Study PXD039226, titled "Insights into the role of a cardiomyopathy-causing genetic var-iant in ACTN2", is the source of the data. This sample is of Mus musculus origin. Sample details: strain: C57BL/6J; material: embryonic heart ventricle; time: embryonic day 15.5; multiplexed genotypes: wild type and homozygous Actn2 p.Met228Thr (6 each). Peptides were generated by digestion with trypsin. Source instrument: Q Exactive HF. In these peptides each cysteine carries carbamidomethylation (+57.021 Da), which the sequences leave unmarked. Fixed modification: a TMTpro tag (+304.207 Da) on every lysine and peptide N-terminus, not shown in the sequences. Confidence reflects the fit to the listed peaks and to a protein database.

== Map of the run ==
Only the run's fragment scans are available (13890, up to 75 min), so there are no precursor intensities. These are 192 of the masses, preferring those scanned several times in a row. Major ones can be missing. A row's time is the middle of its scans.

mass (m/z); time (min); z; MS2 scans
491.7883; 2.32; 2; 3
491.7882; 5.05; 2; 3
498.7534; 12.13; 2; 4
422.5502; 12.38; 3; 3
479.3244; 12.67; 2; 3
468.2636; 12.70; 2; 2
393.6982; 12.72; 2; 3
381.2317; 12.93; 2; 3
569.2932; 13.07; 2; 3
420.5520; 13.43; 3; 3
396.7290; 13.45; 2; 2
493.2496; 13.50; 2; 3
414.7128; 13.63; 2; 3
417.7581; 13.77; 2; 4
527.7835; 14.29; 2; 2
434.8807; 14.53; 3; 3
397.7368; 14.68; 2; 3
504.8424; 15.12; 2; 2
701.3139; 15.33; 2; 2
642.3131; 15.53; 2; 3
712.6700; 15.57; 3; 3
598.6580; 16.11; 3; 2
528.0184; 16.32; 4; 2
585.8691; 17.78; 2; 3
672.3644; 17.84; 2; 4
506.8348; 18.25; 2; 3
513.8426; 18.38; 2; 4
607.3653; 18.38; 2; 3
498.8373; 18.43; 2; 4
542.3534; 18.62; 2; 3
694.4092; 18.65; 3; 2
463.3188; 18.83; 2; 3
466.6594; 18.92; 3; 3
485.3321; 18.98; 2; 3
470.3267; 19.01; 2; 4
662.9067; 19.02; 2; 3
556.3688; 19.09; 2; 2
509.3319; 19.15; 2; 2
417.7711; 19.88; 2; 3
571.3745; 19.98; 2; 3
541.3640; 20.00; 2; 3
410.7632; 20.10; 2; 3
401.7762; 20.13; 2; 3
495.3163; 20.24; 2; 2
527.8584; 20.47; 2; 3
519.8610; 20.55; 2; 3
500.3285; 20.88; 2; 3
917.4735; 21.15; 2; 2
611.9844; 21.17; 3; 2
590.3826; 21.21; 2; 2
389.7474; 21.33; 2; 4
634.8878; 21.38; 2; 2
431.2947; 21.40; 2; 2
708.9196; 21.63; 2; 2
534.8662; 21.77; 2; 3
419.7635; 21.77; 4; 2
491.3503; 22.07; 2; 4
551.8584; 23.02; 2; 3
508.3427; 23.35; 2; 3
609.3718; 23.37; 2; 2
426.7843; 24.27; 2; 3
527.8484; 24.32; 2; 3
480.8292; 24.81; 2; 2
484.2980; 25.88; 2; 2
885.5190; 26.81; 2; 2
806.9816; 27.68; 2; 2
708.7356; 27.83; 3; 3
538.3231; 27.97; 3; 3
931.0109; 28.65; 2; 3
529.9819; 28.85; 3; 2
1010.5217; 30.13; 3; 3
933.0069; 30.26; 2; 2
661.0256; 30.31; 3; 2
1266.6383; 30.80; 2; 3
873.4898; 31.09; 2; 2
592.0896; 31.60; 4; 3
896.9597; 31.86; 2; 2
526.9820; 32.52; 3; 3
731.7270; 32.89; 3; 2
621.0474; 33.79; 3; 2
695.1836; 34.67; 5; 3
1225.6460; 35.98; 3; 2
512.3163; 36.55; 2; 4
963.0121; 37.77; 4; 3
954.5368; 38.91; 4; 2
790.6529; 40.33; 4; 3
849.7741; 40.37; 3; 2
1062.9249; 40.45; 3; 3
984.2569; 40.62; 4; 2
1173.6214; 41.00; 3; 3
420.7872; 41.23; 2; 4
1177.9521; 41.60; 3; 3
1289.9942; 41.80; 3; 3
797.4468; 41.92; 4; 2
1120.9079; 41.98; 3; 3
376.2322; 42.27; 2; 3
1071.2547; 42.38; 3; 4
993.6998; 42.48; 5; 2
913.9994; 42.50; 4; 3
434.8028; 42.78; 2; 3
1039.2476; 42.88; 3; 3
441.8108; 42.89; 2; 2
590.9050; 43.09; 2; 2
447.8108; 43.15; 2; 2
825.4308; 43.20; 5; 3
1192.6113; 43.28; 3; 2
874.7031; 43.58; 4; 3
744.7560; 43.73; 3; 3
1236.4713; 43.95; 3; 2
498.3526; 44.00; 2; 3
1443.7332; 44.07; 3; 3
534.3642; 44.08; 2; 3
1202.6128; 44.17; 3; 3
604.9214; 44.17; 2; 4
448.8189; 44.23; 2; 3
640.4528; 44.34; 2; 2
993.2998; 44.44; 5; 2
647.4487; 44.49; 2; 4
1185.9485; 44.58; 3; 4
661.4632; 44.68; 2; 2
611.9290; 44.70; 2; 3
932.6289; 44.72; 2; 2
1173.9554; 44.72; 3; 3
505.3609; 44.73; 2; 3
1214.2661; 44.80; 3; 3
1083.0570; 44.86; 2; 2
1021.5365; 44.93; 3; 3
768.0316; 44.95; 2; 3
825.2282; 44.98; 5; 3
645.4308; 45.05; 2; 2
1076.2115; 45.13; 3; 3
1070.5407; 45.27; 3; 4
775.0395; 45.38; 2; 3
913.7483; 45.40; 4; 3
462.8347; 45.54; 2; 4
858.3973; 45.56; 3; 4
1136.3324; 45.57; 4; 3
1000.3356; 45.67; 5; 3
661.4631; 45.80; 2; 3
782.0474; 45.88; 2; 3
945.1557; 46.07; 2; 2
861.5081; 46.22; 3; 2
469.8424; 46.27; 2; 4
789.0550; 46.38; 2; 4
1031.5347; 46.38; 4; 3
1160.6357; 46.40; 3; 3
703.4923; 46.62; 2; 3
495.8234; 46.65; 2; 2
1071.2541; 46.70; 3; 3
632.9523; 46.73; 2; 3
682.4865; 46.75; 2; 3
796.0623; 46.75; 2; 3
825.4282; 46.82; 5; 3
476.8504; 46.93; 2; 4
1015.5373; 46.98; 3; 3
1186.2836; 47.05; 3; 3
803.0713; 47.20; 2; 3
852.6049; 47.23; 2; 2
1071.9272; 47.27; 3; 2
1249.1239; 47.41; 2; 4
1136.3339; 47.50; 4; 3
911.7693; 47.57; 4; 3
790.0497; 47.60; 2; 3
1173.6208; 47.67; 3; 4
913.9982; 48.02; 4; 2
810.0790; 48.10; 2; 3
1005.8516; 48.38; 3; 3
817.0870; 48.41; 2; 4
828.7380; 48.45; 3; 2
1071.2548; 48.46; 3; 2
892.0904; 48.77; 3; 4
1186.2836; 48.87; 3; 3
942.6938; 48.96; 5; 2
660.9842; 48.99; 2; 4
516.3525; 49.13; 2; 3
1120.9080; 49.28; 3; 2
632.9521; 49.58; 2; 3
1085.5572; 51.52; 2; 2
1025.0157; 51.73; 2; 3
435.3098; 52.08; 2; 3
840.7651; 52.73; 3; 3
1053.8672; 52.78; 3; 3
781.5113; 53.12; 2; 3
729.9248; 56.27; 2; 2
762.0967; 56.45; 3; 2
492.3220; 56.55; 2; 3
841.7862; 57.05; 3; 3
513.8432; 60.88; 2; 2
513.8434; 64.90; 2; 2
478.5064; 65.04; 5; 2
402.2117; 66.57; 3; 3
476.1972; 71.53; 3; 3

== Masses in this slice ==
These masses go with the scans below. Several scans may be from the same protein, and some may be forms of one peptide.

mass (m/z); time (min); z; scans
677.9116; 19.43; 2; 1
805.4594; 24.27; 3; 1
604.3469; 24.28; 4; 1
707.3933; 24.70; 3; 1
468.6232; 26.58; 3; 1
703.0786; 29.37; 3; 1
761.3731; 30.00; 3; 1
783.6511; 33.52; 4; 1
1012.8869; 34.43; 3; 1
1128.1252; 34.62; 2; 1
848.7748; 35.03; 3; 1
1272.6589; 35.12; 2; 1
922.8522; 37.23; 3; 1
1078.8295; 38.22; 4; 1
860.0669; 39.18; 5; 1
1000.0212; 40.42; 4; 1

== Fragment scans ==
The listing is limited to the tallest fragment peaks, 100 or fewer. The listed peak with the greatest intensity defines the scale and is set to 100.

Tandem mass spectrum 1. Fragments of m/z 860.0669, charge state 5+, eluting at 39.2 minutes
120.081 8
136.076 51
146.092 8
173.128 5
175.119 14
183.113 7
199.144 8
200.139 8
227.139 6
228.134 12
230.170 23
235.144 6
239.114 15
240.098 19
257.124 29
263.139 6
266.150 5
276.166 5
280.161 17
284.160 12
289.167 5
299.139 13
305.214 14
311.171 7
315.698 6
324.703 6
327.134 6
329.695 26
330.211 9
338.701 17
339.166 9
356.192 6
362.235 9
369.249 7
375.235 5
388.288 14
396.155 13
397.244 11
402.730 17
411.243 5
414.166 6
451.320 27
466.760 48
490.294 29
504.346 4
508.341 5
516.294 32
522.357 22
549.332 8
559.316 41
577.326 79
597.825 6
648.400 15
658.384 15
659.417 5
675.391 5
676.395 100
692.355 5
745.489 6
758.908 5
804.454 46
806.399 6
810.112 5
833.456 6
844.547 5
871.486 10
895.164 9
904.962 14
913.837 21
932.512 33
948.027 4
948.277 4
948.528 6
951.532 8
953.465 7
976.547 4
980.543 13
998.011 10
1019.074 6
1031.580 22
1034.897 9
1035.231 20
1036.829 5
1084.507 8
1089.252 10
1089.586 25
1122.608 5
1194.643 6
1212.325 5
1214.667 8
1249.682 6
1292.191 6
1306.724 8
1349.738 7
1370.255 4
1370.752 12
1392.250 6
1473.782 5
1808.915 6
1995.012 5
Ion assignments:
y1 +R 175.12
y2 +T 276.17
y3 +V 375.24
y5 +WM 692.36
y6 +N 806.40
y7 +F 953.47
y8 +M 1084.51
y9²⁺ +K 758.91
y11 +YE 1808.92
y11²⁺ 904.96
y13 +SV 1995.01
y13²⁺ 998.01
y15²⁺ +AK 1249.68
y15³⁺ 833.46
y18²⁺ +GAL 1370.26
y18³⁺ 913.84
y19³⁺ +I 951.53
y20³⁺ +S 980.54
y21³⁺ +Y 1034.90
y22³⁺ +Y 1089.25
b1 +G 362.24
b2 +Q 490.29
b3 +S 577.33
b4 +V 676.40
b5 +Q 804.45
b6 +Q 932.51
b7 +V 1031.58
b8 +Y 1194.64
b3-H2O 559.32
b4-H2O 658.38
a3 549.33
a4 648.40
int. VQ-CO 200.14
int. VQ 228.13
int. VY-CO 235.14
int. QQ 257.12
int. VY 263.14
int. YY-CO 299.14
int. YY 327.13
int. VQQ 356.19
int. YYS-H2O 396.16
int. YYS 414.17
int. AK 504.35
imm. F 120.08
imm. Y 136.08
cleaved tag 305.21
y21³⁺ 13C 1035.23
y22³⁺ 13C 1089.59
y18²⁺ 13C 1370.75
Putative IDs:
- GQSVQQVYYSIGALAKSVYEKMFNWMVTR, 99%
From: Myosin-6 (Myh6, Q02566)

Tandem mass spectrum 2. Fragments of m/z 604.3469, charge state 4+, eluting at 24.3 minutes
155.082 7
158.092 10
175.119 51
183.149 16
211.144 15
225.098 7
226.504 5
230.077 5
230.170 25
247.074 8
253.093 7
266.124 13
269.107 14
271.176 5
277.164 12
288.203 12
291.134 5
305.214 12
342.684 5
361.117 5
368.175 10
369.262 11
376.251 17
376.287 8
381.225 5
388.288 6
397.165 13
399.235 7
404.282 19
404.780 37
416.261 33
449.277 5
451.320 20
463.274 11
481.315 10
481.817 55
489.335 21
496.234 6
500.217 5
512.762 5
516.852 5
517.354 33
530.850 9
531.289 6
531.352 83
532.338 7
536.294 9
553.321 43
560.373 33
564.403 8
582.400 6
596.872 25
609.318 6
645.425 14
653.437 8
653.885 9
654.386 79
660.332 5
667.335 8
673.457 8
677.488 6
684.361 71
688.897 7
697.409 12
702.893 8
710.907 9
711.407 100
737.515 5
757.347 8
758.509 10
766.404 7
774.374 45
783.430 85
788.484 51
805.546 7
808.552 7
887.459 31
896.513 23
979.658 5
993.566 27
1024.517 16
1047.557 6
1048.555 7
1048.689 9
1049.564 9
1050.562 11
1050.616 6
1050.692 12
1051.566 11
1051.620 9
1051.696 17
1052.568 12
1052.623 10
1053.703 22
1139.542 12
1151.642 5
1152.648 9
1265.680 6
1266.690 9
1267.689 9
Ion assignments:
y1 +R 175.12
y2 +L 288.20
y3 +Q 416.26
y4 +H 553.32
y4²⁺ 277.16
y5 +M 684.36
y5²⁺ 342.68
y6 +V 783.43
y7 +L 896.51
y8 +P 993.57
b1 +K 737.52
b1²⁺ 369.26
b2 +A 808.55
b2²⁺ 404.78
b4²⁺ +PG 481.82
b5²⁺ +V 531.35
b6²⁺ +M 596.87
b7²⁺ +D 654.39
b8²⁺ +N 711.41
y1-NH3 158.09
y2-NH3 271.18
y3-NH3 399.24
y4-NH3 536.29
y5-NH3 667.34
y6-NH3 766.40
b8-NH3²⁺ 702.89
int. PG 155.08
int. PL-CO 183.15
int. PL 211.14
int. DN 230.08
int. MD 247.07
int. HQ 266.12
int. MH 269.11
int. MDN 361.12
int. VMH 368.18
int. MHQ 397.17
int. VMHQ 496.23
int. PGVMD 500.22
cleaved tag 305.21
Putative IDs:
- KAPGVMDNPLVMHQLR, 99%
From: Myosin-6 (Myh6, Q02566)
Looks chimeric with: ALAIDHLNEDQLR [z=3] - b2 489.34, y4 531.29, b3 560.37, y5 660.33, b4 673.46, y6 774.37, b5 788.48, y7 887.46, y8 1024.52, y9 1139.54

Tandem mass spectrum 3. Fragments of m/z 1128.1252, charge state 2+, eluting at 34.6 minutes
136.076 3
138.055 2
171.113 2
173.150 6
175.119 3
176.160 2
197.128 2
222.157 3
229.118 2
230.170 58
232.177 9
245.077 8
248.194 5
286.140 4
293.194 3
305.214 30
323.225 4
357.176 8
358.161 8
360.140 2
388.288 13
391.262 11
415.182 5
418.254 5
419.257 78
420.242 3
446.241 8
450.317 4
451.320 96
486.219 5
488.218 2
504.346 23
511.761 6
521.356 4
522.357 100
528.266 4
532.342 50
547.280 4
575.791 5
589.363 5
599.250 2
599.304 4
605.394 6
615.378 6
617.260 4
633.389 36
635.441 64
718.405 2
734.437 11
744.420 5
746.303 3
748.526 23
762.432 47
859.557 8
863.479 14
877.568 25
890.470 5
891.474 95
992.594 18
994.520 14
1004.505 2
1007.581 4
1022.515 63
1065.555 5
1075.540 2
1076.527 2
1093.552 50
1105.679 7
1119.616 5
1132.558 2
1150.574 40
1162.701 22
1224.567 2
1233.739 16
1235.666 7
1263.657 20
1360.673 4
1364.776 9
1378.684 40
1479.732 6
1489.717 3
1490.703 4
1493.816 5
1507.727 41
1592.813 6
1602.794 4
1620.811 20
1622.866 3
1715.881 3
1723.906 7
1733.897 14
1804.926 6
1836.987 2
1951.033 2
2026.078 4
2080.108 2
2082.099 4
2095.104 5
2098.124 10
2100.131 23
Ion assignments:
y1 +K 451.32
y2 +A 522.36
y3 +I 635.44
y4 +I 748.53
y5 +E 877.57
y6 +D 992.59
y7 +L 1105.68
y8 +G 1162.70
y9 +A 1233.74
y10 +M 1364.78
y11 +E 1493.82
y12 +E 1622.87
y13 +T 1723.91
y14 +L 1836.99
b1 +N 419.26
b2 +L 532.34
b3 +T 633.39
b4 +E 762.43
b5 +E 891.47
b6 +M 1022.52
b7 +A 1093.55
b8 +G 1150.57
b9 +L 1263.66
b10 +D 1378.68
b11 +E 1507.73
b12 +I 1620.81
b13 +I 1733.90
b14 +A 1804.93
y5-H2O 859.56
b3-H2O 615.38
b4-H2O 744.42
b6-H2O 1004.51
b7-H2O 1075.54
b7-NH3 1076.53
b8-H2O 1132.56
b10-H2O 1360.67
b11-H2O 1489.72
b11-NH3 1490.70
b12-H2O 1602.79
b13-H2O 1715.88
a1 391.26
a2 504.35
a3 605.39
a4 734.44
a5 863.48
a6 994.52
a7 1065.56
a9 1235.67
a11 1479.73
a12 1592.81
parent-NH3²⁺ 1119.62
int. GL 171.11
int. LD 229.12
int. DE 245.08
int. GLD 286.14
int. AGLD 357.18
int. LDE 358.16
int. TEE 360.14
int. GLDE 415.18
cleaved tag 305.21
Putative IDs:
- NLTEEMAGLDEIIAK, 99%
From: Myosin-6 (Myh6, Q02566)

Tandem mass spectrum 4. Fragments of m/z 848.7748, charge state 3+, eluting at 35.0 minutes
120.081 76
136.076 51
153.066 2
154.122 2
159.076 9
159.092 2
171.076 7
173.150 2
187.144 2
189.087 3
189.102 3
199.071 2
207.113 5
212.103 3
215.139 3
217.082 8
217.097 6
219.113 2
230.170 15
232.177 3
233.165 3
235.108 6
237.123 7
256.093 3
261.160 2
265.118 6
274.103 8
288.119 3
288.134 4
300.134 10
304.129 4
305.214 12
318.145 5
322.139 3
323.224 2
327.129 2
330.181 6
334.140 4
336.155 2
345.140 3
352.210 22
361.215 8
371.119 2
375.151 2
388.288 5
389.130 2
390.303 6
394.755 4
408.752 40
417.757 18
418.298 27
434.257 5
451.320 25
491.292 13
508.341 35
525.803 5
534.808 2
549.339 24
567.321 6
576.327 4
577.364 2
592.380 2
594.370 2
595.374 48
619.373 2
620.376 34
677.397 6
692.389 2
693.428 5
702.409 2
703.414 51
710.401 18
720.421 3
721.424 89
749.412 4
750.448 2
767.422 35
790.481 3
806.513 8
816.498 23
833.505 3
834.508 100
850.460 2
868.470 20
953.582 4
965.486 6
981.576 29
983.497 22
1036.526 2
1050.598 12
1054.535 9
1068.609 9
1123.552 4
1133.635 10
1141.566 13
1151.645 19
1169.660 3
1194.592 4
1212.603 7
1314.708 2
Ion assignments:
y1 +K 451.32
y2 +G 508.34
y3 +S 595.37
y4 +D 710.40
y5 +G 767.42
y6 +T 868.47
y7 +D 983.50
y8 +A 1054.54
y9 +S 1141.57
y10 +A 1212.60
b1 +L 418.30
b2 +M 549.34
b3 +A 620.38
b4 +T 721.42
b5 +L 834.51
b6 +F 981.58
b7 +S 1068.61
b8 +T 1169.66
y3-H2O 577.36
y4-H2O 692.39
y5-H2O 749.41
y6-H2O 850.46
y7-H2O 965.49
y8-H2O 1036.53
y9-H2O 1123.55
y10-H2O 1194.59
b4-H2O 703.41
b5-H2O 816.50
b7-H2O 1050.60
b8-H2O 1151.65
b9-H2O 1314.71
a1 390.30
a3 592.38
a4 693.43
a5 806.51
a6 953.58
int. AS 159.08
int. ST-H2O 171.08
int. TL-CO 187.14
int. ST 189.09
int. DT-H2O 199.07
int. FS-CO 207.11
int. TL 215.14
int. DT 217.08
int. FS-H2O 217.10
int. LF-CO 233.17
int. FS 235.11
int. TY-CO 237.12
int. SAD-H2O 256.09
int. LF 261.16
int. TY 265.12
int. SAD 274.10
int. ADT 288.12
int. YAS-H2O 304.13
int. FST-H2O 318.15
int. YAS 322.14
int. FST 336.16
int. ASAD 345.14
int. SADT 375.15
int. DTGD 389.13
imm. F 120.08
imm. Y 136.08
cleaved tag 305.21
Putative IDs:
- LMATLFSTYASADTGDSGK, 99%
From: Myosin-6 (Myh6, Q02566)

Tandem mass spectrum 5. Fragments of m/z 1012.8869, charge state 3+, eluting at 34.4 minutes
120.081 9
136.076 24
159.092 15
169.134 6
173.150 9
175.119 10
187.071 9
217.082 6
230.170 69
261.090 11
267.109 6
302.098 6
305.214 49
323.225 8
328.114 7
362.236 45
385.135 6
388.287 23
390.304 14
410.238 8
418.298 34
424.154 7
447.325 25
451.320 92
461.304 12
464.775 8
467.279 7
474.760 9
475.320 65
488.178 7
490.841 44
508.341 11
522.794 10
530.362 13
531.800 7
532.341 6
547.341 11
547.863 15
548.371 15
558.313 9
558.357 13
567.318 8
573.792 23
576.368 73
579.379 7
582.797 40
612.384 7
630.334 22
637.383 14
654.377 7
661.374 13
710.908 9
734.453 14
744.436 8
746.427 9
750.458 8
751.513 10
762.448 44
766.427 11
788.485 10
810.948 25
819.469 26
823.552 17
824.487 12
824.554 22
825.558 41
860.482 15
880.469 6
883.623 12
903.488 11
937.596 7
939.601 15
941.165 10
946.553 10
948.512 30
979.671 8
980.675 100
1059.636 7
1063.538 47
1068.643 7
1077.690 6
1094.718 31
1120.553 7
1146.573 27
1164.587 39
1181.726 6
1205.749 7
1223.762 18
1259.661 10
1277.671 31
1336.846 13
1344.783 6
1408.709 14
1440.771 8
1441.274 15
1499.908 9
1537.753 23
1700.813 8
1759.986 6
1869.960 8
Ion assignments:
y1 +K 451.32
y2 +K 883.62
y3 +P 980.68
y3²⁺ 490.84
y4 +N 1094.72
y4²⁺ 547.86
y5 +E 1223.76
y5²⁺ 612.38
y6 +L 1336.85
y7 +Y 1499.91
y7²⁺ 750.46
y9 +ME 1759.99
b1 +G 362.24
b2 +I 475.32
b3 +T 576.37
b4 +W 762.45
b5 +G 819.47
b6 +E 948.51
b7 +D 1063.54
b8 +T 1164.59
b9 +L 1277.67
b10 +M 1408.71
b11 +E 1537.75
b12 +Y 1700.81
y4-NH3 1077.69
y5-H2O 1205.75
b3-H2O 558.36
b4-H2O 744.44
b8-H2O 1146.57
b9-H2O 1259.66
a2 447.33
a3 548.37
a4 734.45
int. GE 187.07
int. DT 217.08
int. ME 261.09
int. GED 302.10
int. MEY 424.15
int. WGED 488.18
int. PK 530.36
imm. Y 136.08
imm. W 159.09
cleaved tag 305.21
Putative IDs:
- GITWGEDTLMEYLENPKK, 99%
From: Cytochrome c, somatic (Cycs, P62897)

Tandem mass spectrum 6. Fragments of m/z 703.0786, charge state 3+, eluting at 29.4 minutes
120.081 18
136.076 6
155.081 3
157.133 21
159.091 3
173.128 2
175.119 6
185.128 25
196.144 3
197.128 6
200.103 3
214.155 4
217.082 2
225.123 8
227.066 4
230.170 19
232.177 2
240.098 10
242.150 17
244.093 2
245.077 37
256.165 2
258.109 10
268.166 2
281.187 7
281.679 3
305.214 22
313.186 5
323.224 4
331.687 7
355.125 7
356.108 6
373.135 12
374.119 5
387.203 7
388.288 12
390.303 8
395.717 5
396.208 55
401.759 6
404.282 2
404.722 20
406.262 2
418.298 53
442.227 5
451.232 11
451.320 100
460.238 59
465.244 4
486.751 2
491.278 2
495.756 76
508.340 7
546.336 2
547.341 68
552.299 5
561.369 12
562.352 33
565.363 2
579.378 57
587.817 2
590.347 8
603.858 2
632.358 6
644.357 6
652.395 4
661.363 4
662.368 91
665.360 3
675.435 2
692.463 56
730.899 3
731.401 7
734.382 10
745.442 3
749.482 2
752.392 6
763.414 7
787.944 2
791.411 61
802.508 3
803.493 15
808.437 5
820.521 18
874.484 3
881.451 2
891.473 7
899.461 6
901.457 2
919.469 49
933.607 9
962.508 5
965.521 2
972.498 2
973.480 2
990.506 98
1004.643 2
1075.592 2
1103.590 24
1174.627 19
Ion assignments:
y1 +K 451.32
y2 +Q 579.38
y3 +L 692.46
y4 +Q 820.52
y5 +L 933.61
y6 +A 1004.64
b1 +I 418.30
b2 +E 547.34
b3 +D 662.37
b4 +E 791.41
b5 +Q 919.47
b6 +A 990.51
b7 +L 1103.59
b8 +A 1174.63
y2-H2O 561.37
y2-NH3 562.35
y2-NH3²⁺ 281.68
y3-NH3 675.44
y4-H2O 802.51
y4-NH3 803.49
b3-H2O 644.36
b5-H2O 901.46
b6-H2O 972.50
b6-NH3 973.48
a1 390.30
a4 763.41
a5 891.47
a6 962.51
a7 1075.59
int. AL-CO 157.13
int. AL 185.13
int. QA 200.10
int. LQ-CO 214.16
int. ED-CO 217.08
int. ED-H2O 227.07
int. EQ-H2O 240.10
int. LQ 242.15
int. ED 245.08
int. ALA 256.17
int. EQ 258.11
int. QAL 313.19
int. DEQ-H2O 355.13
int. EDE-H2O 356.11
int. DEQ 373.14
int. EDE 374.12
int. EQAL 442.23
cleaved tag 305.21
Putative IDs:
- IEDEQALALQLQK, 99%
From: Myosin-6 (Myh6, Q02566)

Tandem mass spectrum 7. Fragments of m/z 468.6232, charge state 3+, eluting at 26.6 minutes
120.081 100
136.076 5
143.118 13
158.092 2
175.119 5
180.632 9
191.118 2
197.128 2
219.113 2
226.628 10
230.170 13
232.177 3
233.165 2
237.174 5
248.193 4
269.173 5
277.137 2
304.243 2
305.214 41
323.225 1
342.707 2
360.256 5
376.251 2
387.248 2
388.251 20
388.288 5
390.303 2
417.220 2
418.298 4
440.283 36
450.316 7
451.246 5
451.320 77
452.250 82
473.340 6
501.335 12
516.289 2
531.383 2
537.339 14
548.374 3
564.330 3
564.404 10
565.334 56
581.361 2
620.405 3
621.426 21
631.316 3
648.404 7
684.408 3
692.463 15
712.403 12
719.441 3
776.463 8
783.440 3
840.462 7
Ion assignments:
y1 +K 451.32
y2 +I 564.40
y3 +G 621.43
y4 +A 692.46
b1 +M(ox) 452.25
b2 +I 565.33
b3 +F 712.40
b4 +A 783.44
b5 +G 840.46
b2-CH4SO 501.34
b3-CH4SO 648.40
b4-CH4SO 719.44
b5-CH4SO 776.46
a2 537.34
a3 684.41
int. FA-CO 191.12
int. FA 219.11
imm. F 120.08
cleaved tag 305.21
Putative IDs:
- M(ox)IFAGIK, 99%
From: Cytochrome c, somatic (Cycs, P62897) (or a close relative)

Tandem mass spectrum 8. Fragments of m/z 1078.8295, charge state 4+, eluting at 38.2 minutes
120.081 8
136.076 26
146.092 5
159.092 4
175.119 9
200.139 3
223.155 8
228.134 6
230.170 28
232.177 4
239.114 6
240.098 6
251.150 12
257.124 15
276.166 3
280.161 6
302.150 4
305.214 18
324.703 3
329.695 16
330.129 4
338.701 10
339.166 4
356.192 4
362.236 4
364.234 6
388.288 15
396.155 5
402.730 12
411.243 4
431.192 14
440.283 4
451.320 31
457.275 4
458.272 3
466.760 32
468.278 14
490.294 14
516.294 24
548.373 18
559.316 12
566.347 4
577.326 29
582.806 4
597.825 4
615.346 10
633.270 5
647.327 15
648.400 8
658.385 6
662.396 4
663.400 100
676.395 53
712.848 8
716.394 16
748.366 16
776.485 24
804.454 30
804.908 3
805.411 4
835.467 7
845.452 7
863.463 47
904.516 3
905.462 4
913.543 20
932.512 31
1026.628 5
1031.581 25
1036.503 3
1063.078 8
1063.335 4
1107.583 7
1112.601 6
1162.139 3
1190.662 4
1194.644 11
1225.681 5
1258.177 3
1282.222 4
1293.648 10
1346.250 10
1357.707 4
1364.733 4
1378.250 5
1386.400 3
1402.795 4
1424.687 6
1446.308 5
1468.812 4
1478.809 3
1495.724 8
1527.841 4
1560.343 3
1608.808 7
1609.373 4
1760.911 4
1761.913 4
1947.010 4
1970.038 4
Relative to scan 1, the neutral mass is about 15.99 Da heavier. The peaks in common include scan 1's b3, b4, b5, b6, b7, b8, y1 and y2. Moved by the same mass, divided by the ion's charge: that scan's y18²⁺ to 1378.25.
Ion assignments:
y1 +R 175.12
y2 +T 276.17
y18²⁺ 1378.25
b1 +G 362.24
b2 +Q 490.29
b3 +S 577.33
b4 +V 676.40
b5 +Q 804.45
b6 +Q 932.51
b7 +V 1031.58
b8 +Y 1194.64
b9 +Y 1357.71
y4-CH4SO 458.27
y7-CH4SO 905.46
y8-CH4SO 1036.50
y9-CH4SO 1468.81
y11-CH4SO 1760.91
y13-CH4SO 1947.01
y18-CH4SO²⁺ 1346.25
b3-H2O 559.32
b4-H2O 658.39
a4 648.40
a6 904.52
int. VQQ 356.19
imm. F 120.08
imm. Y 136.08
imm. W 159.09
cleaved tag 305.21
y11-CH4SO 13C 1761.91
Putative IDs:
- GQSVQQVYYSIGALAKSVYEKMFNWM(ox)VTR, 60%
- GQSVQQVYYSIGALAKSVYEKM(ox)FNWMVTR, 30%
From: Myosin-6 (Myh6, Q02566)

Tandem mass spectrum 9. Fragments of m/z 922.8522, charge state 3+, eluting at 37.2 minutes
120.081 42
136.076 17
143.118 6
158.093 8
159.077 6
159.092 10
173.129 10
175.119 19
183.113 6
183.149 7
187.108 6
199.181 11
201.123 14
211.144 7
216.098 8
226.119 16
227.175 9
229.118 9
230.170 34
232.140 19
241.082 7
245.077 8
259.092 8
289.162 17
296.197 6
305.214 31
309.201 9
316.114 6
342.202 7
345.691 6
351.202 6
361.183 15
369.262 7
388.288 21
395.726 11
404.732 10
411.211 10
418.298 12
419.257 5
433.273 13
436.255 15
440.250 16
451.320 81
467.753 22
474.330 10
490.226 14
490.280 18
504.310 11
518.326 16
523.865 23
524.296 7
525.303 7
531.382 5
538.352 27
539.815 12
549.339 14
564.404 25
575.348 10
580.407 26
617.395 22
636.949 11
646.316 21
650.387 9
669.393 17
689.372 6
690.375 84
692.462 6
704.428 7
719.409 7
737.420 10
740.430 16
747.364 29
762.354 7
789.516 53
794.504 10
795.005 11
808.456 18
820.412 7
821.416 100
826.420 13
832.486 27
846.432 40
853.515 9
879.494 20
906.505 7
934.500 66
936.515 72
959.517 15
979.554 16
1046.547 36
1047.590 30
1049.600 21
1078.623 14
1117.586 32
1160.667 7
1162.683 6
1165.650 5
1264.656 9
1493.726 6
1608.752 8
Ion assignments:
y1 +K 451.32
y2 +L 564.40
y3 +Q 692.46
y4 +P 789.52
b1 +M 436.26
b2 +I 549.34
b3 +T 650.39
b4 +S 737.42
b5 +A 808.46
b6 +A 879.49
b7 +G 936.52
b8 +I 1049.60
b9 +I 1162.68
b4-H2O 719.41
int. LLD 342.20
cleaved tag 305.21
Putative IDs:
- MITSAAGIISLLDEEEPQLK, 99%
From: 26S proteasome non-ATPase regulatory subunit 1 (Psmd1, Q3TXS7)
Looks chimeric with: NVVSQFVSSMSASADVLAMSK [z=3] - b2 518.33, y2 538.35, b3 617.40, y3 669.39, b4 704.43, y4 740.43, b5 832.49, y5 853.52, b6 979.55, b7 1078.62, b8 1165.65

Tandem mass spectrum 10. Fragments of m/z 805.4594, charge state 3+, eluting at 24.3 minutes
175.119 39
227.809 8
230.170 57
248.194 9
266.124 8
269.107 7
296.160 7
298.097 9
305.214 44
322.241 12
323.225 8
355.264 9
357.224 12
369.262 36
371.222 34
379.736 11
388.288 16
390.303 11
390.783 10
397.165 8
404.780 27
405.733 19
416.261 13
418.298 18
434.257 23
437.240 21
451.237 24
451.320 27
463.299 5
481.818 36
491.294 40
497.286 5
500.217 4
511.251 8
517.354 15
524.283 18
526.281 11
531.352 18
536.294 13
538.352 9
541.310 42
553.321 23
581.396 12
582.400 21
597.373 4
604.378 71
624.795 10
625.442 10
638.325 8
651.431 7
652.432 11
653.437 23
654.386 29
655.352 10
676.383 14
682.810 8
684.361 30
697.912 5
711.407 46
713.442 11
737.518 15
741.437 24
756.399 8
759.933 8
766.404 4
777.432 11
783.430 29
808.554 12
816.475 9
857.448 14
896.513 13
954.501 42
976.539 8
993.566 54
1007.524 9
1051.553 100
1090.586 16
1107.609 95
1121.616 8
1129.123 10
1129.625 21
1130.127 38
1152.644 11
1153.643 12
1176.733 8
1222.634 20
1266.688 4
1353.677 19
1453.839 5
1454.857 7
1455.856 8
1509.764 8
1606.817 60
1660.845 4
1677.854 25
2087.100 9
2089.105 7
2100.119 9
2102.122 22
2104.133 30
Same neutral mass as scan 2, in a different charge state and at about the same time. Shared peaks include scan 2's b8²⁺, y1, y3, y4, y5, y6, y7 and y8.
Ion assignments:
y1 +R 175.12
y3 +QL 416.26
y4 +H 553.32
y5 +M 684.36
y6 +V 783.43
y7 +L 896.51
y8 +P 993.57
y8²⁺ 497.29
y9 +N 1107.61
y10 +D 1222.63
y11 +M 1353.68
y13 +GV 1509.76
y14 +P 1606.82
y15 +A 1677.85
b1 +K 737.52
b1²⁺ 369.26
b2 +A 808.55
b2²⁺ 404.78
b4²⁺ +PG 481.82
b5²⁺ +V 531.35
b7²⁺ +MD 654.39
b8²⁺ +N 711.41
b9²⁺ +P 759.93
b10²⁺ +L 816.48
y4-NH3 536.29
y6-NH3 766.40
y8-NH3 976.54
y9-NH3 1090.59
int. MHQ 397.17
int. PGVMD 500.22
cleaved tag 305.21
Putative IDs:
- KAPGVMDNPLVMHQLR, 99%
From: Myosin-6 (Myh6, Q02566)

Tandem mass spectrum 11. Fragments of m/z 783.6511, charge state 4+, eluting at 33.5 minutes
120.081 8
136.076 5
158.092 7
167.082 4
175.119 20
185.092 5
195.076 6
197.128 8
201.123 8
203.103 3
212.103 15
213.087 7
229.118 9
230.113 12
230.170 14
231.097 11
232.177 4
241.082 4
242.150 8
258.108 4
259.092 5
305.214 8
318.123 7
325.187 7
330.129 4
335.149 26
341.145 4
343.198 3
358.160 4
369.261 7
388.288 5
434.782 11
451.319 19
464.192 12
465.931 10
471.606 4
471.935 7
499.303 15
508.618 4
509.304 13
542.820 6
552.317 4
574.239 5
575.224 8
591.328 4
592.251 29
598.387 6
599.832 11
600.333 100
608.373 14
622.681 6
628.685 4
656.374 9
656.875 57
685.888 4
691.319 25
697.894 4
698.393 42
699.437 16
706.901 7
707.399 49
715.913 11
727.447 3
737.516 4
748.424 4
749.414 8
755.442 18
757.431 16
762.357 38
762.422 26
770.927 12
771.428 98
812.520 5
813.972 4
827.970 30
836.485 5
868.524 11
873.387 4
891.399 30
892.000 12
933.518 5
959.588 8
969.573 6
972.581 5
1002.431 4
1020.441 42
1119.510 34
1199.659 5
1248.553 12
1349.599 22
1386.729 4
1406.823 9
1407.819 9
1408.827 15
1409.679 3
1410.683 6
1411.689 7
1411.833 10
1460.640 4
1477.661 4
Ion assignments:
y1 +R 175.12
y2 +C 335.15
y3 +E 464.19
y4 +Q 592.25
y5 +V 691.32
y6 +A 762.36
y7 +E 891.40
y8 +E 1020.44
y9 +V 1119.51
y10 +E 1248.55
y11 +T 1349.60
y12 +Q 1477.66
b1 +K 737.52
b1²⁺ 369.26
b2²⁺ +M 434.78
b3²⁺ +E 499.30
b4²⁺ +S 542.82
b5 +D 1199.66
b5²⁺ 600.33
b6²⁺ +L 656.88
b7²⁺ +T 707.40
b8²⁺ +Q 771.43
b9²⁺ +L 827.97
b10²⁺ +Q 892.00
y1-NH3 158.09
y2-NH3 318.12
y4-H2O 574.24
y4-NH3 575.22
y7-H2O 873.39
y8-H2O 1002.43
y12-NH3 1460.64
b5-H2O²⁺ 591.33
b7-H2O²⁺ 698.39
b8-H2O²⁺ 762.42
b11-H2O²⁺ 933.52
int. DL-CO 201.12
int. TE-CO 203.10
int. TQ-H2O 212.10
int. TE-H2O 213.09
int. DL 229.12
int. TQ 230.11
int. TE 231.10
int. EE-H2O 241.08
int. QL 242.15
int. QE 258.11
int. EE 259.09
int. LTQ-H2O 325.19
int. EEA 330.13
int. LTQ 343.20
int. EVE 358.16
cleaved tag 305.21
Putative IDs:
- KMESDLTQLQTEVEEAVQECR, 99%
From: Myosin-6 (Myh6, Q02566)

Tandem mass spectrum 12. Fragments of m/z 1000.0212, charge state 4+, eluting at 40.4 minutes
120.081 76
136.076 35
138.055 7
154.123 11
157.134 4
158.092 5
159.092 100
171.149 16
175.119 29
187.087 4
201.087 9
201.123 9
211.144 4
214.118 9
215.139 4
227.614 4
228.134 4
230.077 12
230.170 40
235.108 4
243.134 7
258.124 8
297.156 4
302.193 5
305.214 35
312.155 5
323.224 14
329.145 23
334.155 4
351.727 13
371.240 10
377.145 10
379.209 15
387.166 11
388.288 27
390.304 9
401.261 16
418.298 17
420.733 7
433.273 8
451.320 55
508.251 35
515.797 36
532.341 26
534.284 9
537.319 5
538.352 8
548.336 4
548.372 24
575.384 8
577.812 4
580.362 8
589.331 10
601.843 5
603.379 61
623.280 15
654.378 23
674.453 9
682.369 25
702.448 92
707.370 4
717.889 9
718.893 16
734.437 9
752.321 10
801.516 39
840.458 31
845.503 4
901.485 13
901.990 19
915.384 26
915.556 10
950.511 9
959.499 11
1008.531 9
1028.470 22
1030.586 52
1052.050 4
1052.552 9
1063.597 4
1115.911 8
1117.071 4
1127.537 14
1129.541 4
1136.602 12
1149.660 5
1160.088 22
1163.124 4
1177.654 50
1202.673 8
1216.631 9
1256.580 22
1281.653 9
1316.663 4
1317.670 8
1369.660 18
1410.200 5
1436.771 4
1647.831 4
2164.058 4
Ion assignments:
y1 +R 175.12
y3 +GF 379.21
y4 +E 508.25
y5 +D 623.28
y6 +E 752.32
y7 +Y 915.38
y8 +L 1028.47
y9 +V 1127.54
y10 +E 1256.58
y11 +I 1369.66
y12²⁺ +K 901.49
y14²⁺ +VD 1008.53
y15²⁺ +S 1052.05
y17²⁺ +SE 1160.09
y18²⁺ +I 1216.63
y20²⁺ +AE 1316.66
b1 +L 418.30
b2 +N 532.34
b3 +A 603.38
b4 +V 702.45
b5 +V 801.52
b6 +N 915.56
b7 +D 1030.59
b8 +F 1177.65
y1-NH3 158.09
a1 390.30
a3 575.38
a4 674.45
a8 1149.66
int. AE 201.09
int. IS 201.12
int. VN 214.12
int. EI-CO 215.14
int. ND 230.08
int. EI 243.13
int. WA 258.12
int. VND 329.15
int. FW 334.16
int. NDF 377.15
int. WAE 387.17
int. DK 548.34
int. SVDK 734.44
imm. F 120.08
imm. Y 136.08
imm. W 159.09
cleaved tag 305.21
y12²⁺ 13C 901.99
y15²⁺ 13C 1052.55
Putative IDs:
- LNAVVNDFWAEISESVDKIEVLYEDEGFR with an M+2 precursor, 99%
From: 26S proteasome non-ATPase regulatory subunit 1 (Psmd1, Q3TXS7)

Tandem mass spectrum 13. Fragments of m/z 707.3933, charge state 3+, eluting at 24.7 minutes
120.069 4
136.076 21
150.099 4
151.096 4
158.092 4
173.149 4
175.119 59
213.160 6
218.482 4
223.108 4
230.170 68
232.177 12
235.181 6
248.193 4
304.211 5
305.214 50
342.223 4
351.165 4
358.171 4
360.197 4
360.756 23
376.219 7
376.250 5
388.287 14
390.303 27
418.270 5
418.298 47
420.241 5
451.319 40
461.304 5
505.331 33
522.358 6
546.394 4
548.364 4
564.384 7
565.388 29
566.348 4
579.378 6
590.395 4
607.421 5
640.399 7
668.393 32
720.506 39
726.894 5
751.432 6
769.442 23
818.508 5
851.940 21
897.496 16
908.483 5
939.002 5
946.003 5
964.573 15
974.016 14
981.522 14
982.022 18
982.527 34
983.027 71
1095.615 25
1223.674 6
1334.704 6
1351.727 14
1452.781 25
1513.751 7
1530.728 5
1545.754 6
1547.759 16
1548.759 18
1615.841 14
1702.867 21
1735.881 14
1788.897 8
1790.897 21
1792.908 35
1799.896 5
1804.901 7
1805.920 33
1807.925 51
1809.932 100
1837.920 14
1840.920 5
Ion assignments:
y1 +R 175.12
y2 +K 607.42
y2²⁺ 304.21
y3 +L 720.51
y3²⁺ 360.76
y4²⁺ +D 418.27
y5 +E 964.57
y6 +M 1095.62
y7 +Q 1223.67
y8 +Q 1351.73
y9 +T 1452.78
y9²⁺ 726.89
y10 +Y 1615.84
y11 +S 1702.87
y11²⁺ 851.94
b1 +L 418.30
b2 +S 505.33
b3 +Y 668.39
b4 +T 769.44
b5 +Q 897.50
b10 1513.75
y1-NH3 158.09
y2-NH3 590.40
y4-NH3 818.51
y8-NH3 1334.70
b4-H2O 751.43
a1 390.30
a3 640.40
int. TQQ 358.17
imm. Y 136.08
cleaved tag 305.21
Putative IDs:
- LSYTQQMEDLKR, 99%
From: Myosin-6 (Myh6, Q02566)

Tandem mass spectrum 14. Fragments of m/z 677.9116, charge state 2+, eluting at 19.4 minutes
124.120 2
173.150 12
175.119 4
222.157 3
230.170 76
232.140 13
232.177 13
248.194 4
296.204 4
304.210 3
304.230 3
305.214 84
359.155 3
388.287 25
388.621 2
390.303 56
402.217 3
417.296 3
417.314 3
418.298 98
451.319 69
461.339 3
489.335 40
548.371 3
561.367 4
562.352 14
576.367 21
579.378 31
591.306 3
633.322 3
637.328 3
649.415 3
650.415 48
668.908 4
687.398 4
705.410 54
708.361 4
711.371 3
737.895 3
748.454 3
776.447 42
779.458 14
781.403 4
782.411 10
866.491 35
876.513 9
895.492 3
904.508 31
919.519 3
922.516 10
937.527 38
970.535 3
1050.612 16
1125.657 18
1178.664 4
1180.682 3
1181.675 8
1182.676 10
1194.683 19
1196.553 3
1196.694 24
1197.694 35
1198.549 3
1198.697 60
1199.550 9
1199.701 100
Ion assignments:
y1 +K 451.32
y2 +Q 579.38
y3 +A 650.42
y4 +E 779.46
y5 +S 866.49
y6 +A 937.53
b1 +I 418.30
b2 +A 489.34
b3 +S 576.37
b4 +E 705.41
b5 +A 776.45
b6 +Q 904.51
y2-H2O 561.37
y2-NH3 562.35
y6-H2O 919.52
b4-H2O 687.40
a1 390.30
a2 461.34
a3 548.37
a5 748.45
a6 876.51
parent-H2O²⁺ 668.91
int. ASEA 359.16
cleaved tag 305.21
Putative IDs:
- IASEAQK, 99%
From: Myosin-6 (Myh6, Q02566) (or a close relative)

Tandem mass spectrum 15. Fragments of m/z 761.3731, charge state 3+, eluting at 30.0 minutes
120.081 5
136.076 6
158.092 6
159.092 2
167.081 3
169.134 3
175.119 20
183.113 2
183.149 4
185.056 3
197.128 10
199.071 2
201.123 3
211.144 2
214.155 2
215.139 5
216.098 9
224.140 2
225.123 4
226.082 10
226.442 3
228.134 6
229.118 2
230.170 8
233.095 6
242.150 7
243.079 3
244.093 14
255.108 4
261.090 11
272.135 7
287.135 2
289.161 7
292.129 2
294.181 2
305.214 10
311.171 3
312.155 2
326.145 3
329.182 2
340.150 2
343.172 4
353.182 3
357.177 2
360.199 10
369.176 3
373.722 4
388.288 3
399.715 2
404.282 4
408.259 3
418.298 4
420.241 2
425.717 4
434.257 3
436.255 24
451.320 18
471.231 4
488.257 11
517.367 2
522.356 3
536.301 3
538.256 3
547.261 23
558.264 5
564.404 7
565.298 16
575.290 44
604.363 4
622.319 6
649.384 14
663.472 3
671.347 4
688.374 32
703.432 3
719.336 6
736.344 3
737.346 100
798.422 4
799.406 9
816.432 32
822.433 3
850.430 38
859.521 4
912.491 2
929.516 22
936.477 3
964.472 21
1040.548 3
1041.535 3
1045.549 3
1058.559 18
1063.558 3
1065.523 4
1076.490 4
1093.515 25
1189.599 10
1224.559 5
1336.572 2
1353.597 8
Ion assignments:
y1 +R 175.12
y2 +N 289.16
y3 +A 360.20
y4 +Q 488.26
y5 +S 575.29
y6 +L 688.37
y7 +Q 816.43
y8 +I 929.52
y9 +E 1058.56
y10 +M 1189.60
b1 +M 436.26
b2 +E 565.30
b3 +G 622.32
b4 +D 737.35
b5 +L 850.43
b6 +N 964.47
b7 +E 1093.52
b8 +M 1224.56
b9 +E 1353.60
y1-NH3 158.09
y2-NH3 272.14
y3-NH3 343.17
y4-NH3 471.23
y5-NH3 558.26
y6-NH3 671.35
y7-H2O 798.42
y7-NH3 799.41
y7-H2O²⁺ 399.72
y8-NH3 912.49
y9-H2O 1040.55
y9-NH3 1041.54
b4-H2O 719.34
b7-NH3 1076.49
b9-NH3 1336.57
a1 408.26
a5 822.43
a6 936.48
a7 1065.52
int. LS-H2O 183.11
int. LS 201.12
int. IQ-CO 214.16
int. SQ 216.10
int. NE-H2O 226.08
int. LN 228.13
int. DL 229.12
int. EM-CO 233.10
int. IQ 242.15
int. EM-H2O 243.08
int. NE 244.09
int. EM 261.09
int. SQA 287.14
int. QLS-H2O 311.17
int. QLS 329.18
int. LNE 357.18
cleaved tag 305.21
Putative IDs:
- MEGDLNEMEIQLSQANR, 99%
From: Myosin-6 (Myh6, Q02566)

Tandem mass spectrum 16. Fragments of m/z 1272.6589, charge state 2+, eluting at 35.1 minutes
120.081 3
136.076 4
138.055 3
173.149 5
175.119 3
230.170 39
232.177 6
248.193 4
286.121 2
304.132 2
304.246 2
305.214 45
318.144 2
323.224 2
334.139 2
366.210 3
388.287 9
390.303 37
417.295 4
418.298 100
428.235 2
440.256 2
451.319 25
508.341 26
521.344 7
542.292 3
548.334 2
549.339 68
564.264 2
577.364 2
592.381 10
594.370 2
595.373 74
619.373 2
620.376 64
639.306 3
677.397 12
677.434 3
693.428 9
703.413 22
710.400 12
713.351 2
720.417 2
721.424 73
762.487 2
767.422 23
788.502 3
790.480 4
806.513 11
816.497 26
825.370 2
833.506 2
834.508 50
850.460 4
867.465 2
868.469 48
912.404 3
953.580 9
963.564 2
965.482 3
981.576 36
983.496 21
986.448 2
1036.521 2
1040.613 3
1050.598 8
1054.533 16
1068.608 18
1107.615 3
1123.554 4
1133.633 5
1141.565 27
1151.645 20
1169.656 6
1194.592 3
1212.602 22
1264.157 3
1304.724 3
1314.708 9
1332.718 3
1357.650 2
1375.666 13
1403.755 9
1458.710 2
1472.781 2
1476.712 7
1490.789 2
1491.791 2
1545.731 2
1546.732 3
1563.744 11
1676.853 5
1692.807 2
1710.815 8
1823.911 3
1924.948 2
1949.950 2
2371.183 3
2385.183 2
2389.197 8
Same neutral mass as scan 4, in a different charge state and at about the same time. Recurring here: scan 4's y3, y4, y5, y6, y7, y8, y9 and y10.
Ion assignments:
y1 +K 451.32
y2 +G 508.34
y3 +S 595.37
y4 +D 710.40
y5 +G 767.42
y6 +T 868.47
y7 +D 983.50
y8 +A 1054.53
y9 +S 1141.57
y10 +A 1212.60
y11 +Y 1375.67
y12 +T 1476.71
y13 +S 1563.74
y14 +F 1710.82
y15 +L 1823.91
y16 +T 1924.95
b1 +L 418.30
b2 +M 549.34
b3 +A 620.38
b4 +T 721.42
b5 +L 834.51
b6 +F 981.58
b7 +S 1068.61
b8 +T 1169.66
b9 +Y 1332.72
b10 +A 1403.76
b11 +S 1490.79
b13 +AD 1676.85
b16 +TGD 1949.95
y3-H2O 577.36
y6-H2O 850.46
y7-H2O 965.48
y8-H2O 1036.52
y9-H2O 1123.55
y10-H2O 1194.59
y11-H2O 1357.65
y12-H2O 1458.71
y13-H2O 1545.73
y14-H2O 1692.81
b4-H2O 703.41
b5-H2O 816.50
b6-H2O 963.56
b7-H2O 1050.60
b8-H2O 1151.65
b9-H2O 1314.71
b11-H2O 1472.78
a1 390.30
a2 521.34
a3 592.38
a4 693.43
a5 806.51
a6 953.58
a7 1040.61
a9 1304.72
parent-NH3²⁺ 1264.16
int. MAT-H2O 286.12
int. MAT 304.13
imm. F 120.08
imm. Y 136.08
cleaved tag 305.21
b11 13C 1491.79
y13-H2O 13C 1546.73
Putative IDs:
- LMATLFSTYASADTGDSGK, 99%
From: Myosin-6 (Myh6, Q02566)

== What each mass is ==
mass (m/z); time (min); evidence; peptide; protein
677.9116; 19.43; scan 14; IASEAQK; Myh6 (or a close relative)
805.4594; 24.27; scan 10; KAPGVMDNPLVMHQLR; Myh6
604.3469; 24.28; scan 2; KAPGVMDNPLVMHQLR; Myh6
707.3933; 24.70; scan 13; LSYTQQMEDLKR; Myh6
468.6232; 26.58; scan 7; M(ox)IFAGIK; Cycs (or a close relative)
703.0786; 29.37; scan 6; IEDEQALALQLQK; Myh6
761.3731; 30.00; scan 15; MEGDLNEMEIQLSQANR; Myh6
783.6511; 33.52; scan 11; KMESDLTQLQTEVEEAVQECR; Myh6
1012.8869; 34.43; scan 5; GITWGEDTLMEYLENPKK; Cycs
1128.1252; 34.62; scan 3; NLTEEMAGLDEIIAK; Myh6
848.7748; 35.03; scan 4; LMATLFSTYASADTGDSGK; Myh6
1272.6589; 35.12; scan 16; LMATLFSTYASADTGDSGK; Myh6
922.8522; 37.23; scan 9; MITSAAGIISLLDEEEPQLK; Psmd1
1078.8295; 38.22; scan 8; GQSVQQVYYSIGALAKSVYEKMFNWM(ox)VTR (site uncertain); Myh6
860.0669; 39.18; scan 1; GQSVQQVYYSIGALAKSVYEKMFNWMVTR; Myh6
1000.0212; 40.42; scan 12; LNAVVNDFWAEISESVDKIEVLYEDEGFR with an M+2 precursor; Psmd1

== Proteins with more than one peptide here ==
- Scans 1, 2, 3, 4, 6, 8, 10, 11, 13, 14, 15 and 16: 9 peptides of Myosin-6 (Myh6, Q02566). These scans cover residues 415-443, 617-635, 681-696, 979-993, 1096-1108, 1308-1319, 1620-1643 and 1731-1751 of its 1938 residues. 1 of the peptides could also come from a close relative.
- Scans 5 and 7: 2 peptides of Cytochrome c, somatic (Cycs, P62897). These scans cover residues 57-74 and 81-87 of its 105 residues. 1 of the peptides could also come from a close relative.
- Scans 9 and 12: 2 peptides of 26S proteasome non-ATPase regulatory subunit 1 (Psmd1, Q3TXS7). These scans cover residues 1-20 and 27-55 of its 953 residues.